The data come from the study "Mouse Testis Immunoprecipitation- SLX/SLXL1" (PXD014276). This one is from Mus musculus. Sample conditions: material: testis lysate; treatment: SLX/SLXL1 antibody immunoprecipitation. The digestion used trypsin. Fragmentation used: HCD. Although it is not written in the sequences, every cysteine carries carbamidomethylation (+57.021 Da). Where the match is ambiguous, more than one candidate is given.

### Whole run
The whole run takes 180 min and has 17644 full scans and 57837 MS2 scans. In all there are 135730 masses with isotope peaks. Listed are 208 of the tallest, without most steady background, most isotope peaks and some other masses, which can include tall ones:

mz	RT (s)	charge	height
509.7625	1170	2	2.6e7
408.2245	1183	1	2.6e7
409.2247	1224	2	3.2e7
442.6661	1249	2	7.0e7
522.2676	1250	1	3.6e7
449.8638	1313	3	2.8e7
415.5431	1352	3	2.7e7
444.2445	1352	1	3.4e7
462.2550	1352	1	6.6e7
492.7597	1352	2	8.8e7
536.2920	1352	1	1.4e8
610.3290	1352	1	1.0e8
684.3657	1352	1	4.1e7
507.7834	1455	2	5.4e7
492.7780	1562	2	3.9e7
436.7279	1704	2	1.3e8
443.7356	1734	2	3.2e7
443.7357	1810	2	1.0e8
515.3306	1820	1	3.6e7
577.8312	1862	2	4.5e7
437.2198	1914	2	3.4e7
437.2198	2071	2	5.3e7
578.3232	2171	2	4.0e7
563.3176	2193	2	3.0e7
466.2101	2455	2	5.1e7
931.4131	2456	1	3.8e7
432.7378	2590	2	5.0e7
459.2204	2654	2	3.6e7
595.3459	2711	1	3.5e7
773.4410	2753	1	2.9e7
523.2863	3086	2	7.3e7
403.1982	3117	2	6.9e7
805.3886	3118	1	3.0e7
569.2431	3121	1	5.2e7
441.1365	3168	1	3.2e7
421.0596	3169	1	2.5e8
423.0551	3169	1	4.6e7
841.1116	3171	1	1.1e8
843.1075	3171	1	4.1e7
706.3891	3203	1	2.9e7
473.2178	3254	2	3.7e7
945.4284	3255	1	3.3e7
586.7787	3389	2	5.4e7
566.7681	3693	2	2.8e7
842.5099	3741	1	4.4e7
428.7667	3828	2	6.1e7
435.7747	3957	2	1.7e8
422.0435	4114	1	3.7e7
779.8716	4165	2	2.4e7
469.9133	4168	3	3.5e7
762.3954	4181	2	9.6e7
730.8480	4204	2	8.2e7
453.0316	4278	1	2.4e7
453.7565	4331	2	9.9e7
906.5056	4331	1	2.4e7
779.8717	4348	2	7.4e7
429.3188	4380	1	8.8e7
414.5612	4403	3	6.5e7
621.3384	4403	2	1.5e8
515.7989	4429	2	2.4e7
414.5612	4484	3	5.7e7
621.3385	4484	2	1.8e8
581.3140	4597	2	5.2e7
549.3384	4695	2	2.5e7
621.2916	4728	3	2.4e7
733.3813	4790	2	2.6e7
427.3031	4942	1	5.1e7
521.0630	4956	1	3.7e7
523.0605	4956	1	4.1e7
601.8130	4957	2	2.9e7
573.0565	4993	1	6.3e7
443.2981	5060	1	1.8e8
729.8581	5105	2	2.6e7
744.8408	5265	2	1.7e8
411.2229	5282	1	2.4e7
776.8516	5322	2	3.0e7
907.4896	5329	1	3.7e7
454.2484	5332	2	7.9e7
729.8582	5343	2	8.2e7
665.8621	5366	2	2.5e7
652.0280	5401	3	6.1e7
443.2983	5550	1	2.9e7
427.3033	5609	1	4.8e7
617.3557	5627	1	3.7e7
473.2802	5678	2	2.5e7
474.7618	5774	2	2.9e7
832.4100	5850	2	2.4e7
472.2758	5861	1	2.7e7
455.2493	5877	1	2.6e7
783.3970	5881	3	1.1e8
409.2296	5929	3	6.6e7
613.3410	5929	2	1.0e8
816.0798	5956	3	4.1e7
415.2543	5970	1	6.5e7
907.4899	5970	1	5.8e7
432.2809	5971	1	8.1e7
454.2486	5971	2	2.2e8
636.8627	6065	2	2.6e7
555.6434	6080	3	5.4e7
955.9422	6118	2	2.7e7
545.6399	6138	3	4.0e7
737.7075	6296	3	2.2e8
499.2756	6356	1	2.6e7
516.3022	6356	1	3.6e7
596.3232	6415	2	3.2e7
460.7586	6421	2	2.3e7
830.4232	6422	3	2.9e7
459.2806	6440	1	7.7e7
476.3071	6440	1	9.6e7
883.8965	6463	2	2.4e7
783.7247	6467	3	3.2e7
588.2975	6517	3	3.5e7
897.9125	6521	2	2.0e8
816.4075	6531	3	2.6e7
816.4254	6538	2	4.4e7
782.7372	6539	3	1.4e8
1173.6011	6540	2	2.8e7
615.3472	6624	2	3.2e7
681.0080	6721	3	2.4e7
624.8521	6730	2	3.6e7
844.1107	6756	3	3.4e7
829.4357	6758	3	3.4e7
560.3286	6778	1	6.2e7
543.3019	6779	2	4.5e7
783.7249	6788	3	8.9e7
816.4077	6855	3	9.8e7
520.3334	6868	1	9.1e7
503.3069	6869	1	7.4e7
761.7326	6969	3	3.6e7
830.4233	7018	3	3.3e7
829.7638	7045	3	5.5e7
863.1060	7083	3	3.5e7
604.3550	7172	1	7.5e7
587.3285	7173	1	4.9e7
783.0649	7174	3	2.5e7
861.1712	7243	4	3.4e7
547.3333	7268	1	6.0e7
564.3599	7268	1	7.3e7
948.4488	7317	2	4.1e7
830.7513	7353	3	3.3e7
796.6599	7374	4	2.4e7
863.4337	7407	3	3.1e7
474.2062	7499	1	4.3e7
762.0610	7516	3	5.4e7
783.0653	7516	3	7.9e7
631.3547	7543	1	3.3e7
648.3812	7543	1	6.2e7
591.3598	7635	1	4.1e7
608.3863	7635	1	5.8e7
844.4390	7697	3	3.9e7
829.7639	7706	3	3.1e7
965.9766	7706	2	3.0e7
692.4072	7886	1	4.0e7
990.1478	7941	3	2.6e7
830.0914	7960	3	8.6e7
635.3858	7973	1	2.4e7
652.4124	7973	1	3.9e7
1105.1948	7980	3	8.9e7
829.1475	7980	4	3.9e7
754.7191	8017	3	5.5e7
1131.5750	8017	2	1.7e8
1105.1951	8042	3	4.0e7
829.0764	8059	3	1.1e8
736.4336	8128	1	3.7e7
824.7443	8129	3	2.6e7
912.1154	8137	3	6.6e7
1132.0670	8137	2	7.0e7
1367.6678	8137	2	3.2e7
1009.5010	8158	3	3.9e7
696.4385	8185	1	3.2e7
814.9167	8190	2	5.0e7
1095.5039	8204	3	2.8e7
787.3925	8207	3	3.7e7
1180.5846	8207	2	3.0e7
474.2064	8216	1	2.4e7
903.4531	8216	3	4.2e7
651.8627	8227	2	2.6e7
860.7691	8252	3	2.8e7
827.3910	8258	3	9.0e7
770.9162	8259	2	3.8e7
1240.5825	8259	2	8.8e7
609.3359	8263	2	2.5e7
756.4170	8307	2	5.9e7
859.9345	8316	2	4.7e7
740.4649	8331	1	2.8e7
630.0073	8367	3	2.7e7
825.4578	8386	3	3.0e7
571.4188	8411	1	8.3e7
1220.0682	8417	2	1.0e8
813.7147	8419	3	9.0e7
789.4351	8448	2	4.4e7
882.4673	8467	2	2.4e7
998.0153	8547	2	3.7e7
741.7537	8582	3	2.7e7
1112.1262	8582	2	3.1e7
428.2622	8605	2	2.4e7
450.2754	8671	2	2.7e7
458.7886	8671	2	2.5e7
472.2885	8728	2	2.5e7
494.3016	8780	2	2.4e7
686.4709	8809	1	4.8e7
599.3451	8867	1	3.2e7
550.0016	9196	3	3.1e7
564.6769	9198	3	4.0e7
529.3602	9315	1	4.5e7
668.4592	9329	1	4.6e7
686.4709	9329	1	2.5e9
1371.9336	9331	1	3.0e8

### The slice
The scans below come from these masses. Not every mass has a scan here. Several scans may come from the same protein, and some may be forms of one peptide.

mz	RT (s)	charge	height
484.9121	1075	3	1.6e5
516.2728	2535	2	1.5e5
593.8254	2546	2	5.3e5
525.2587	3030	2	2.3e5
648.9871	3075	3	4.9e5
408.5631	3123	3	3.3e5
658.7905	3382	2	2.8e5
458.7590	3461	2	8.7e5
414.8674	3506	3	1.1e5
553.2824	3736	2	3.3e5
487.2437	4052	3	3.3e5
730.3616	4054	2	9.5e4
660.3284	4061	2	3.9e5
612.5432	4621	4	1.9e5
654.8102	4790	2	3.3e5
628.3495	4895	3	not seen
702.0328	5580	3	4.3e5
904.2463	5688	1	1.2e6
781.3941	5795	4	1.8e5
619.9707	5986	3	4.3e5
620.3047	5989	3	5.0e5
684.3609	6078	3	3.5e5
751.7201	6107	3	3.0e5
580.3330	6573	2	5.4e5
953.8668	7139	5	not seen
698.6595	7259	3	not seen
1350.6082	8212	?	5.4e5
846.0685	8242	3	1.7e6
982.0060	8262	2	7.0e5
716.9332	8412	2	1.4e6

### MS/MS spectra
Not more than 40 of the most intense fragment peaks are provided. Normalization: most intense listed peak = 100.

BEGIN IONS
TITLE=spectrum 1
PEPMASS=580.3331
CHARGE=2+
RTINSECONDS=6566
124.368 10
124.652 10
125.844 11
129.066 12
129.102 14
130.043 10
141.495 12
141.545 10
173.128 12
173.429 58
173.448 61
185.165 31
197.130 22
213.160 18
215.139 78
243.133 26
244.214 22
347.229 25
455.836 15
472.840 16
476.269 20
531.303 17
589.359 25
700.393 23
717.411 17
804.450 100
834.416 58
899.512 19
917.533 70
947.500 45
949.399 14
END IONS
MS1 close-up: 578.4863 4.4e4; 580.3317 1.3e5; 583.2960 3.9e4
Peak labels: 347.229 y3; 476.269 y4; 589.359 y5; 717.411 y6; 804.450 y7; 917.533 y8; 243.133 b2; 129.102 y1-H2O; 700.393 y6-NH3; 899.512 y8-H2O; 215.139 a2
Possible peptides:
1. EILSQLESLK, confident

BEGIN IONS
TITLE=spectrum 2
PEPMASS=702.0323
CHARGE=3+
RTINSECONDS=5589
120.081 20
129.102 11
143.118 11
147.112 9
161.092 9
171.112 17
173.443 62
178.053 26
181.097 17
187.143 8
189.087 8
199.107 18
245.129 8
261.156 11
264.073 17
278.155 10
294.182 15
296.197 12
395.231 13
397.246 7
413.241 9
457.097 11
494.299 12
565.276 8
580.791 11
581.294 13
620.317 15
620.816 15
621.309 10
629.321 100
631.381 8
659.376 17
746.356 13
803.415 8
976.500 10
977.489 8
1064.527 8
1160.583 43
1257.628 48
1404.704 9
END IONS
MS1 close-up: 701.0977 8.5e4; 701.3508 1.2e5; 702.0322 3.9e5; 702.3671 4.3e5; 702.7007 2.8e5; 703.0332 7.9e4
Peak labels: 147.112 y1; 261.156 y2; 631.381 y5; 976.500 y8; 1160.583 y10; 580.791 y10 2+; 1257.628 y11; 629.321 y11 2+; 1404.704 y12; 189.087 b2; 129.102 y1-H2O; 620.317 y11-H2O 2+; 161.092 a2; 171.112 int TP-CO; 181.097 int TP-H2O; 199.107 int TP; 245.129 int FP; 413.241 int TPTL; 659.376 int PTLTVF; 120.081 F immonium; 581.294 y10 2+ 13C; 620.816 y11-H2O 2+ 13C
Possible peptides:
1. STPTLTVFPPSSEELKENK, fairly confident

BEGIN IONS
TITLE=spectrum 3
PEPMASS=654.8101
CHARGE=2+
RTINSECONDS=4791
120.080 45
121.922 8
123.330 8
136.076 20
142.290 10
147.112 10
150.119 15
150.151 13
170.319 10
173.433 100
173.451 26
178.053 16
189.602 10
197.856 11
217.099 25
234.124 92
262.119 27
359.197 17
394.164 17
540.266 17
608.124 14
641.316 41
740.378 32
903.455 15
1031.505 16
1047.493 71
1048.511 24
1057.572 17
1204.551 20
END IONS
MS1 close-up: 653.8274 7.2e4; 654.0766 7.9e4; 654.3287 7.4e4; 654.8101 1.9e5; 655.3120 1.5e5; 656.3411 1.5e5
Peak labels: 147.112 y1; 540.266 y4; 641.316 y5; 740.378 y6; 903.455 y7; 1047.493 y9; 262.119 b2; 359.197 y3-H2O; 234.124 a2; 394.164 int TYE; 120.080 F immonium; 136.076 Y immonium
Possible peptides:
1. NFGSYVTYETK, confident

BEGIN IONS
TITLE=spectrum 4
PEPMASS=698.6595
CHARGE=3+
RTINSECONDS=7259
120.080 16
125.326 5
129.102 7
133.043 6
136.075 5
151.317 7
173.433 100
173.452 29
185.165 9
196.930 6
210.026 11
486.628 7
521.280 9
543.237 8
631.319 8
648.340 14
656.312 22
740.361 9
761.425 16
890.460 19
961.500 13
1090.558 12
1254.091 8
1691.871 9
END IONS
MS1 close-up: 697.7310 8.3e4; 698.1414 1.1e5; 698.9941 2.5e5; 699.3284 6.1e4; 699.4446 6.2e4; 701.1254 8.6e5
Peak labels: 648.340 y5; 761.425 y6; 890.460 y7; 961.500 y8; 1090.558 y9; 543.237 b6; 656.312 b7; 129.102 y1-H2O; 631.319 y5-NH3; 120.080 F immonium; 133.043 C(cam) immonium
Possible peptides:
1. GHSGGFLTSCEAELQELMK, fairly confident

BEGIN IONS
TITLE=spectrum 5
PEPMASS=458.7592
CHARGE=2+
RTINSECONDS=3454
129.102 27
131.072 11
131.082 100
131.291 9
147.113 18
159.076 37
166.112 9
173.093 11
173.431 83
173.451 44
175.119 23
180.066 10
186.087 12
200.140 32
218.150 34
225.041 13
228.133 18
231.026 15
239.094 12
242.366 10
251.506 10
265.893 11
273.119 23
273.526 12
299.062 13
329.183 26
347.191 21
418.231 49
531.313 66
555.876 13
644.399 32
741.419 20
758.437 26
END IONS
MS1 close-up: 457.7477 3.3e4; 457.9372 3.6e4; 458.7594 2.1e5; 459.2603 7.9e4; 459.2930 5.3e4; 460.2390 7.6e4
Peak labels: 147.113 y1; 218.150 y2; 347.191 y3; 200.140 b2; 329.183 b3; 129.102 y1-H2O
Possible peptides:
1. KAEIQEAK, tentative

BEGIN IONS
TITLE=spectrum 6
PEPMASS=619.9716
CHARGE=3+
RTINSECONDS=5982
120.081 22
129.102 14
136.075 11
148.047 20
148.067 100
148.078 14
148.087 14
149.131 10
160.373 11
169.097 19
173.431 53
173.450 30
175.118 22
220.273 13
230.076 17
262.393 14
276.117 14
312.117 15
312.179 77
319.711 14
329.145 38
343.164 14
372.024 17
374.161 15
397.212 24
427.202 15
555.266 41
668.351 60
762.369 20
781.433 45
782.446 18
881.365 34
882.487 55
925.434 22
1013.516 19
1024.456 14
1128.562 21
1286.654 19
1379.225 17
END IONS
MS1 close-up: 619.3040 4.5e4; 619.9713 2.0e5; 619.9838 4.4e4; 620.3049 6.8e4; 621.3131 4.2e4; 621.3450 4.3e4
Peak labels: 175.118 y1; 312.179 y2; 427.202 y3; 555.266 y4; 668.351 y5; 781.433 y6; 882.487 y7; 1013.516 y8; 329.145 b3; 148.078 y2-NH3 2+; 312.117 b3-NH3; 343.164 int NDL
Possible peptides:
1. VNDLMGTNMTILQDHR, confident

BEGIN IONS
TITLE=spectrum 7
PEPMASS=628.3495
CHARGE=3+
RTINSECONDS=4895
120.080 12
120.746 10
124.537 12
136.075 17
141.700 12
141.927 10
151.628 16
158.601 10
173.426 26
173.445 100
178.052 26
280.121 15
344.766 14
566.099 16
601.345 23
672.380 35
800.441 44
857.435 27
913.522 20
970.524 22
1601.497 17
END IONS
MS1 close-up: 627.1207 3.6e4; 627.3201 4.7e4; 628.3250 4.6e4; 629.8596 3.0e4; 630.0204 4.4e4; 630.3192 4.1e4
Peak labels: 601.345 y5; 672.380 y6; 800.441 y7; 913.522 y8; 857.435 b8; 970.524 b9
Possible peptides:
1. KALAEQSEIIQAQLANR, fairly confident

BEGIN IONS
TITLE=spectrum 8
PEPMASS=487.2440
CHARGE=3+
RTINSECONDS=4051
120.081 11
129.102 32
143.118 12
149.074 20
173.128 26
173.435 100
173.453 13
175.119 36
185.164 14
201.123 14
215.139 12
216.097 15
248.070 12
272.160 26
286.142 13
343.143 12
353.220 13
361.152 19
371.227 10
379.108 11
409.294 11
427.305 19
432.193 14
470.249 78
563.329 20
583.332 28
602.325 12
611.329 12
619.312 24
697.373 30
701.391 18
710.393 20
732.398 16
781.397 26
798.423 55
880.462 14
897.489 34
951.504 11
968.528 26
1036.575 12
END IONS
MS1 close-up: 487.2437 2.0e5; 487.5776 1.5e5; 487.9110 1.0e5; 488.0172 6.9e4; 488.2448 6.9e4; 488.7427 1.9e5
Peak labels: 175.119 y1; 470.249 y4; 583.332 y5; 697.373 y6; 798.423 y7; 897.489 y8; 968.528 y9; 379.108 b3; 781.397 y7-NH3; 880.462 y8-NH3; 951.504 y9-NH3; 272.160 int SLA; 343.143 int CSL-H2O; 361.152 int CSL; 371.227 int SLAV; 432.193 int CSLA
Possible peptides:
1. MCSLAVTNLGTHR, confident

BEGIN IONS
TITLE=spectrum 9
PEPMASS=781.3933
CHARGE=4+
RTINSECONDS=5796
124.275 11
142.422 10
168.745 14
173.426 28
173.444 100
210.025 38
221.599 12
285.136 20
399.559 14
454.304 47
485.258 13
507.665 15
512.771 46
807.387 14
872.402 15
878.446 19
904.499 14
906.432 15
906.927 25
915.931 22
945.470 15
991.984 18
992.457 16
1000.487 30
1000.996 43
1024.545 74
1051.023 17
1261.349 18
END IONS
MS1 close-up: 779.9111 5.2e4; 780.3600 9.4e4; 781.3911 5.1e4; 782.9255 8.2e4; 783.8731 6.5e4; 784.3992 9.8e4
Peak labels: 454.304 y4; 512.771 y10 2+; 285.136 b2; 1000.487 b18 2+; 906.432 b16-H2O 2+; 906.927 b16-NH3 2+; 1000.996 b18 2+ 13C
Possible peptides:
1. HFSVNTDYPRPVQSNSLGVPN[+0.9840]GETAPPLK, tentative

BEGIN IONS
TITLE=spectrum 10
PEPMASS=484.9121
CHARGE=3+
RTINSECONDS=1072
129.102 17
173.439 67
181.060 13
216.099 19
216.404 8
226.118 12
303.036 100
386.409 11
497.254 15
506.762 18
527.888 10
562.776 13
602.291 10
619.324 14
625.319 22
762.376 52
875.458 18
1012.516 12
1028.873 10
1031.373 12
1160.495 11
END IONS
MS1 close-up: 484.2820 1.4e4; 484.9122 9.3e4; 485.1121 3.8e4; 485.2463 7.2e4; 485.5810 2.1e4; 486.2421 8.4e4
Peak labels: 497.254 y4; 625.319 y5; 762.376 y6; 875.458 y7; 1012.516 y8; 506.762 y8 2+; 619.324 y10 2+; 216.099 b2; 562.776 b10-NH3 2+
Possible peptides:
1. SQPQHLHQGQHR, confident

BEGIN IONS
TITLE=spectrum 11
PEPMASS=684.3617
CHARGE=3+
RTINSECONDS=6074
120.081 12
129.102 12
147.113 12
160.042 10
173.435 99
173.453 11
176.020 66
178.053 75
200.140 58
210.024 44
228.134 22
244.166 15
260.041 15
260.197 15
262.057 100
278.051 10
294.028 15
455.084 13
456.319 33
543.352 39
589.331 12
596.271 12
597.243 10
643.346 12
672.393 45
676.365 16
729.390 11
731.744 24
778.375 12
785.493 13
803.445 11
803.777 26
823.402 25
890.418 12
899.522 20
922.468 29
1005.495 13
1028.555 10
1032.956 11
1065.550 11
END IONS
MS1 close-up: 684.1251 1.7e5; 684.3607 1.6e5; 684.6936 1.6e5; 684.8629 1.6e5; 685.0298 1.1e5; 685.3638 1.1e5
Peak labels: 147.113 y1; 260.197 y2; 456.319 y4; 543.352 y5; 672.393 y6; 899.522 y8; 1028.555 y9; 228.134 b2; 823.402 b7; 922.468 b8; 129.102 y1-H2O; 1005.495 b9-H2O; 200.140 a2
Possible peptides:
1. NILTHEN[+0.9840]VTENLESPVLK, fairly confident

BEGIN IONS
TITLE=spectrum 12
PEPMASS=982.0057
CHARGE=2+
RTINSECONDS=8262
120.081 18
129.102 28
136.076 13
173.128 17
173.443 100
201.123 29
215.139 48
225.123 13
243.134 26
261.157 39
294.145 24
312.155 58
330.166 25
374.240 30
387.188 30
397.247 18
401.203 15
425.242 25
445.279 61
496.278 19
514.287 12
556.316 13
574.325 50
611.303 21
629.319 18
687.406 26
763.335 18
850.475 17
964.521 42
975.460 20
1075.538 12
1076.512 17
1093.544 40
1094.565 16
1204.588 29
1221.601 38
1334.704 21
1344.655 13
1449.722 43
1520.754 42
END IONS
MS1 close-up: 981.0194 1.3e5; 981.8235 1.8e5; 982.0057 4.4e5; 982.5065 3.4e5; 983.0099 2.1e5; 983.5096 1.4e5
Peak labels: 261.157 y2; 374.240 y3; 445.279 y4; 574.325 y5; 687.406 y6; 850.475 y7; 964.521 y8; 1093.544 y9; 1221.601 y10; 611.303 y10 2+; 1334.704 y11; 1449.722 y12; 1520.754 y13; 243.134 b2; 330.166 b3; 514.287 b5; 629.319 b6; 129.102 y1-H2O; 556.316 y5-H2O; 1075.538 y9-H2O; 1076.512 y9-NH3; 1204.588 y10-NH3; 225.123 b2-H2O; 312.155 b3-H2O; 425.242 b4-H2O; 496.278 b5-H2O; 215.139 a2; 173.128 int IS-CO; 201.123 int IS; 387.188 int SLAD; 136.076 Y immonium
Possible peptides:
1. EISLADLQENYIEALNK, confident

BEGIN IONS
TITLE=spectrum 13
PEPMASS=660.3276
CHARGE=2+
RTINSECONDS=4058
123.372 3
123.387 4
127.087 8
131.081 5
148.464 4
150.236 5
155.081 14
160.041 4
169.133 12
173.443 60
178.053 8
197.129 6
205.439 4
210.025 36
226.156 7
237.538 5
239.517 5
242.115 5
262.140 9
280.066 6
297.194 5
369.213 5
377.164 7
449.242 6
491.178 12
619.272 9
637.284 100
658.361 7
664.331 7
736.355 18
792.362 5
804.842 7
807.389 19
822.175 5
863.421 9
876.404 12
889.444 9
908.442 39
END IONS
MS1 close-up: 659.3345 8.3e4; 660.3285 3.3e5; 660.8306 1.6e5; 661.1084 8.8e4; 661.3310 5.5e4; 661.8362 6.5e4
Peak labels: 262.140 y2; 377.164 y3; 637.284 y5; 736.355 y6; 807.389 y7; 908.442 y8; 619.272 y5-H2O; 131.081 a2; 127.087 int GP-CO; 155.081 int GP; 169.133 int PV-CO; 197.129 int PV; 369.213 int PVTA; 491.178 int PYDD
Possible peptides:
1. SAGPVTAVPYDDK, confident

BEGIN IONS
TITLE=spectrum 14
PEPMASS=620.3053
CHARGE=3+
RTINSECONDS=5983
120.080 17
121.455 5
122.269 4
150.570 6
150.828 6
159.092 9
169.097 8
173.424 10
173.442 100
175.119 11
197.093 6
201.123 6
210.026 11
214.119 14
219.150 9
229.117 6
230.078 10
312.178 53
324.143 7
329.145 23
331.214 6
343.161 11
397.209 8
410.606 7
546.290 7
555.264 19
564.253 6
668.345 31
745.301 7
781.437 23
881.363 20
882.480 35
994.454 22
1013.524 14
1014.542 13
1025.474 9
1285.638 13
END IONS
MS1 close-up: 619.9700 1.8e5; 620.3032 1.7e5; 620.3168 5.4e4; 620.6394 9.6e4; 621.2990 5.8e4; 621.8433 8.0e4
Peak labels: 175.119 y1; 312.178 y2; 555.264 y4; 668.345 y5; 781.437 y6; 882.480 y7; 1013.524 y8; 1285.638 y11; 214.119 b2; 329.145 b3; 197.093 b2-NH3; 201.123 int DL-CO; 229.117 int DL; 230.078 int ND; 343.161 int NDL
Possible peptides:
1. VNDLMGTNMTILQDHR picked at isotope +1, confident

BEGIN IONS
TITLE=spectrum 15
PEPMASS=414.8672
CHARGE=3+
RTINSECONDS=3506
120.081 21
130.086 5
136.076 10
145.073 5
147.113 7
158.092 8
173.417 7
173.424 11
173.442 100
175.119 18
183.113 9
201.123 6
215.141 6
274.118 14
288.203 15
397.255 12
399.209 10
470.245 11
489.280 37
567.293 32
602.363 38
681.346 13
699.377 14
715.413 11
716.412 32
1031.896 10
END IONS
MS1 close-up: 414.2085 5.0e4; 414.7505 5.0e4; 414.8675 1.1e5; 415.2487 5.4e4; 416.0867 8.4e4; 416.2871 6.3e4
Peak labels: 175.119 y1; 399.209 y3; 470.245 y4; 567.293 y5; 681.346 y6; 158.092 y1-NH3; 120.081 F immonium
Possible peptides:
1. DGEIFNPAHSR, fairly confident

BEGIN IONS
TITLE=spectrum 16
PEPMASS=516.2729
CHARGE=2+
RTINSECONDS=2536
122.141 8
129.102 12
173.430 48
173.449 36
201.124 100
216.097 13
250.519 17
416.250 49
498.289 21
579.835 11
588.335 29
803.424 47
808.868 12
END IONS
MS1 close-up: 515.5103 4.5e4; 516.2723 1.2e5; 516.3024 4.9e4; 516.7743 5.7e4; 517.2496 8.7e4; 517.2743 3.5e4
Peak labels: 416.250 y4; 588.335 y6; 803.424 y8; 129.102 y1-H2O; 201.124 a2; 216.097 int SQ
Possible peptides:
1. DISQATPATK, fairly confident

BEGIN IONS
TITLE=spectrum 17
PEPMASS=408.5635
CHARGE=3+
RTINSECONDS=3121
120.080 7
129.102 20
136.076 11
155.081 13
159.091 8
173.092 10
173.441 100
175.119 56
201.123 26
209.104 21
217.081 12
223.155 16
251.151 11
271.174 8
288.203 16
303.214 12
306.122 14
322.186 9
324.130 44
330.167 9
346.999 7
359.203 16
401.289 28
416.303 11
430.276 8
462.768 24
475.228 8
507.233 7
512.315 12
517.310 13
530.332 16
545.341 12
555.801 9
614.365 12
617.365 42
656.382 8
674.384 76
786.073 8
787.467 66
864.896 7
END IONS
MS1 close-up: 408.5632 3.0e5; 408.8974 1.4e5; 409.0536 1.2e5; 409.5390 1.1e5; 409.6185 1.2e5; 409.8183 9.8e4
Peak labels: 175.119 y1; 303.214 y2; 416.303 y3; 545.341 y4; 674.384 y5; 787.467 y6; 462.768 y7 2+; 555.801 y9 2+; 201.123 a2; 322.186 int AHI; 324.130 int DAH
Possible peptides:
1. LDAHIEELKR, confident

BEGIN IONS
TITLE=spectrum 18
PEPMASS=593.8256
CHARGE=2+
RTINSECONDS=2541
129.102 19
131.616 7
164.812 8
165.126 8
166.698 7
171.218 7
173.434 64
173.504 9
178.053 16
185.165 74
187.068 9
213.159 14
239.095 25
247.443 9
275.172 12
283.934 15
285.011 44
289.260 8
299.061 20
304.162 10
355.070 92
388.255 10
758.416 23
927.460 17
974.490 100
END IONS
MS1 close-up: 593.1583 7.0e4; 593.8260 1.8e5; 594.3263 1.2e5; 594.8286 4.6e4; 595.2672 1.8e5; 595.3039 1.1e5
Peak labels: 275.172 y2; 388.255 y3; 758.416 y6; 974.490 y8; 213.159 b2; 129.102 y1-H2O; 185.165 a2
Possible peptides:
1. LVSENQQLQK, fairly confident

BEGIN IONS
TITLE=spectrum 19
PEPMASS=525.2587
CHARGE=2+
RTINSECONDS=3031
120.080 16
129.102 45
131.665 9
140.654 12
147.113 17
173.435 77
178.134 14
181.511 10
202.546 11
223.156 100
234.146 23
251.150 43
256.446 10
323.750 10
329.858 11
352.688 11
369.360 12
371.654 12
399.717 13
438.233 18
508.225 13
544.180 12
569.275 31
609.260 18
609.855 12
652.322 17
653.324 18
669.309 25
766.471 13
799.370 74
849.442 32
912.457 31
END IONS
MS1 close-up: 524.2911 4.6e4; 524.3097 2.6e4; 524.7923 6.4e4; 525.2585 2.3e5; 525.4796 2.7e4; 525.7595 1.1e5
Peak labels: 147.113 y1; 234.146 y2; 438.233 y4; 569.275 y5; 799.370 y7; 912.457 y8; 251.150 b2; 669.309 b6; 129.102 y1-H2O; 223.156 a2; 120.080 F immonium
Possible peptides:
1. HITEMGFSK, confident

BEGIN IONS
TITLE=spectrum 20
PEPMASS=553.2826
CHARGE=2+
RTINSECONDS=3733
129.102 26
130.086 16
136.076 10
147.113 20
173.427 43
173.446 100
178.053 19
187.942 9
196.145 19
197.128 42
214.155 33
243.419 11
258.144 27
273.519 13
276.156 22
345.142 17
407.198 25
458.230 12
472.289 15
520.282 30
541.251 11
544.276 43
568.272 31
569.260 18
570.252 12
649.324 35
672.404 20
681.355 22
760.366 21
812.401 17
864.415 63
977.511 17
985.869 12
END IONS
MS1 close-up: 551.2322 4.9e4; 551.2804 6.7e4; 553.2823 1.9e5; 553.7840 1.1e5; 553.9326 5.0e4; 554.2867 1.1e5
Peak labels: 147.113 y1; 276.156 y2; 407.198 y3; 520.282 y4; 649.324 y5; 864.415 y7; 129.102 y1-H2O; 130.086 y1-NH3; 258.144 y2-H2O; 568.272 b5-H2O; 569.260 b5-NH3; 681.355 b6-H2O; 812.401 b7-H2O; 214.155 a2; 544.276 precursor-H2O 2+; 345.142 int SQE
Possible peptides:
1. QLSQELMEK, confident

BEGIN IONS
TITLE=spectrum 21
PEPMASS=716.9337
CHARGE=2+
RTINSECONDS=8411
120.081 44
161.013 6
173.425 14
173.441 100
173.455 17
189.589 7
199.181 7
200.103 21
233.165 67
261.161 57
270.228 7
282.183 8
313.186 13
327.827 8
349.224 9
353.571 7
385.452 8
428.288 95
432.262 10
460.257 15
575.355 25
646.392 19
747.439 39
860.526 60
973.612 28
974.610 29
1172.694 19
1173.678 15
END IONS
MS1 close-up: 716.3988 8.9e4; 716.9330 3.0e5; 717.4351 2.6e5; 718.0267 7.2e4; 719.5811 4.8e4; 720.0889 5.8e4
Peak labels: 428.288 y4; 575.355 y5; 646.392 y6; 747.439 y7; 860.526 y8; 973.612 y9; 1172.694 y11; 261.161 b2; 460.257 b4; 1173.678 b11; 233.165 a2; 432.262 a4; 200.103 int AQ; 282.183 int PAL; 313.186 int LAQ; 120.081 F immonium; 974.610 y9 13C
Possible peptides:
1. FLAQILTAFPALK, confident

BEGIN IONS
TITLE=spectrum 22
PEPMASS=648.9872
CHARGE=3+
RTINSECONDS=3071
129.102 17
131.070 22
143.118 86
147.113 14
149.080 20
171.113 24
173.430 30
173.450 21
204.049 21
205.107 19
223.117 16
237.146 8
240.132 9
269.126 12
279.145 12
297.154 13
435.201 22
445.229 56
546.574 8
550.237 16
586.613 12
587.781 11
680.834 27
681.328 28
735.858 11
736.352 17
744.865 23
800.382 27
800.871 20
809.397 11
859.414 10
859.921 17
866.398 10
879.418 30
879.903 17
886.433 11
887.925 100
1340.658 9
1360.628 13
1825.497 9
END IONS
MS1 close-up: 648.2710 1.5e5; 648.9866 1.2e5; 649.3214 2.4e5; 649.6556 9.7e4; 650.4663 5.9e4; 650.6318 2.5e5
Peak labels: 147.113 y1; 435.201 y3; 550.237 y4; 587.781 y9 2+; 680.834 y11 2+; 744.865 y12 2+; 859.414 y14 2+; 887.925 y15 2+; 171.113 b2; 129.102 y1-H2O; 735.858 y12-H2O 2+; 736.352 y12-NH3 2+; 800.382 y13-NH3 2+; 879.418 y15-NH3 2+; 143.118 a2; 859.921 y14 2+ 13C
Possible peptides:
1. AVGTQQSVERPLEDCQK, confident

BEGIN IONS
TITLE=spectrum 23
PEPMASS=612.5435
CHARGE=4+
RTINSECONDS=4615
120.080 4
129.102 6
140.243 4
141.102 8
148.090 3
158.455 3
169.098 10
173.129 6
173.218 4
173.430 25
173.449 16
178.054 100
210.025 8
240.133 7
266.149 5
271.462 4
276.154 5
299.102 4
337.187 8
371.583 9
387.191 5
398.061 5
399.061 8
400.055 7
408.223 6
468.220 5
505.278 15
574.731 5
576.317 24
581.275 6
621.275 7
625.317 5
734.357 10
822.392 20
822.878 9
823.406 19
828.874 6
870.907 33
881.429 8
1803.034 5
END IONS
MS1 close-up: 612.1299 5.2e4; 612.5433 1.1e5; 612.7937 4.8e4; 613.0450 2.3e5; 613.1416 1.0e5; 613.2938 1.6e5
Peak labels: 276.154 y2; 621.275 y5; 734.357 y6; 881.429 y7; 870.907 y14 2+; 169.098 b2; 240.133 b3; 337.187 b4; 505.278 b6; 576.317 b7; 129.102 y1-H2O; 387.191 y3-H2O; 141.102 a2; 266.149 int PAP; 120.080 F immonium
Possible peptides:
1. APAPPAAMPSCQHHLFLTDEEK, confident

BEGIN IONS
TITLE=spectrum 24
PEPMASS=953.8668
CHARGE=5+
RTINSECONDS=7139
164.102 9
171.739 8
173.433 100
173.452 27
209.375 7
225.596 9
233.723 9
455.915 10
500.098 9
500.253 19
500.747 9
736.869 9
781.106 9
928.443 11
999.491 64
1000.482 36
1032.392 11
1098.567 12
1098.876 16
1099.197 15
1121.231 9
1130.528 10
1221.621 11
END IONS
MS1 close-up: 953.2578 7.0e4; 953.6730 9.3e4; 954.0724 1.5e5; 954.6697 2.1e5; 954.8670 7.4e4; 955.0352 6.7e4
Peak labels: nothing assigned
Possible peptides: unidentified

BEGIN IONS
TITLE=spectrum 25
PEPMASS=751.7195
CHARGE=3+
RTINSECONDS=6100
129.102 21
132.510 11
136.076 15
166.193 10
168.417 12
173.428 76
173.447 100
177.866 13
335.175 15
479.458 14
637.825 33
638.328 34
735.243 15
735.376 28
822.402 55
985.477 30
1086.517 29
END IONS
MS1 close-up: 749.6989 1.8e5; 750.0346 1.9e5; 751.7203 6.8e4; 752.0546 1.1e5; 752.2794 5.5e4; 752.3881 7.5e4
Peak labels: 335.175 y3; 735.376 y7; 822.402 y8; 985.477 y9; 1086.517 y10; 129.102 y1-H2O; 136.076 Y immonium
Possible peptides:
1. LKEQILQADQTYSSALEGMK, fairly confident

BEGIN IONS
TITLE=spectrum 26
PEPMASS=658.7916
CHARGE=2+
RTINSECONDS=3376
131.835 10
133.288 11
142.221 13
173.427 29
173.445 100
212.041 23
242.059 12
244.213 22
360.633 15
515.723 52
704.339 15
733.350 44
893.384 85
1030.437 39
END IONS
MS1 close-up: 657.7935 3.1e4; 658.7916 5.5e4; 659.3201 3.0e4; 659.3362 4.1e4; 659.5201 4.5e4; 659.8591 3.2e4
Peak labels: 733.350 y7; 893.384 y8; 1030.437 y9; 515.723 y9 2+
Possible peptides:
1. [+42.0106]-MIHCSETSPGR, fairly confident

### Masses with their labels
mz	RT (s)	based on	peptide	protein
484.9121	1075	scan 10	SQPQHLHQGQHR	Tdrd3
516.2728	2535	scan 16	DISQATPATK	Gpatch8
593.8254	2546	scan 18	LVSENQQLQK	Cep63
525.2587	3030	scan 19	HITEMGFSK	Tdrd3
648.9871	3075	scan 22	AVGTQQSVERPLEDCQK	Cep63
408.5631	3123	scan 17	LDAHIEELKR	Cep63
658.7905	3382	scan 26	[+42.0106]-MIHCSETSPGR	Creb3l4
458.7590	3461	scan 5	KAEIQEAK (uncertain)	-
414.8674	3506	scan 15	DGEIFNPAHSR	Cep63
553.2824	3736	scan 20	QLSQELMEK	Cep63
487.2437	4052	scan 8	MCSLAVTNLGTHR	Gemin4
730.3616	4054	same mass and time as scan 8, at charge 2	MCSLAVTNLGTHR	Gemin4
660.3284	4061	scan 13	SAGPVTAVPYDDK	Tdrd3
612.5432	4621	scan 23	APAPPAAMPSCQHHLFLTDEEK	Creb3l4
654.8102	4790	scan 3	NFGSYVTYETK	a variant or close relative of Dynll2
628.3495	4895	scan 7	KALAEQSEIIQAQLANR	Cep63
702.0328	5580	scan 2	STPTLTVFPPSSEELKENK	Iglc2
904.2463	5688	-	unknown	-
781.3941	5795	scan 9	HFSVNTDYPRPVQSNSLGVPN[+0.9840]GETAPPLK (uncertain)	Tdrd3, if the peptide is right
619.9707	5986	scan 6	VNDLMGTNMTILQDHR	Cep63
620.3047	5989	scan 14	VNDLMGTNMTILQDHR picked at isotope +1	Cep63
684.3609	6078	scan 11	NILTHEN[+0.9840]VTENLESPVLK	Creb3l4
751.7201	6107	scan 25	LKEQILQADQTYSSALEGMK	Cep63
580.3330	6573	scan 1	EILSQLESLK	Cep63
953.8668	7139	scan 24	unknown	-
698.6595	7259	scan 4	GHSGGFLTSCEAELQELMK	Cep63
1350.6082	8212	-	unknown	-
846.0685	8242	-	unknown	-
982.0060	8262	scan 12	EISLADLQENYIEALNK	Cep63
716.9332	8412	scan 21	FLAQILTAFPALK	Gemin4

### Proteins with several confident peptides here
- Scans 1, 4, 6, 7, 12, 14, 15, 17, 18, 20, 22 and 25: 11 peptides of Centrosomal protein of 63 kDa (Cep63, Q3UPP8). These scans cover residues 12-30, 175-191, 234-249, 298-314, 363-371, 392-411, 458-467, 489-515, 535-545 and 678-687 of its 700 residues.
- Scans 8 and 21: 2 peptides of Gem (Nuclear organelle) associated protein 4 (Gemin4, Q6P6L6). These scans cover residues 564-589 of its 1058 residues.
- Scans 10, 13 and 19: 3 peptides of Tudor domain-containing protein 3 (Tdrd3, Q91W18). These scans cover residues 294-302, 384-395 and 604-616 of its 743 residues. Scan 9 may belong here too.
- Scans 11, 23 and 26: 3 peptides of Cyclic AMP-responsive element-binding protein 3-like protein 4 (Creb3l4, Q9D2A5). These scans cover residues 56-66, 149-170 and 312-329 of its 370 residues.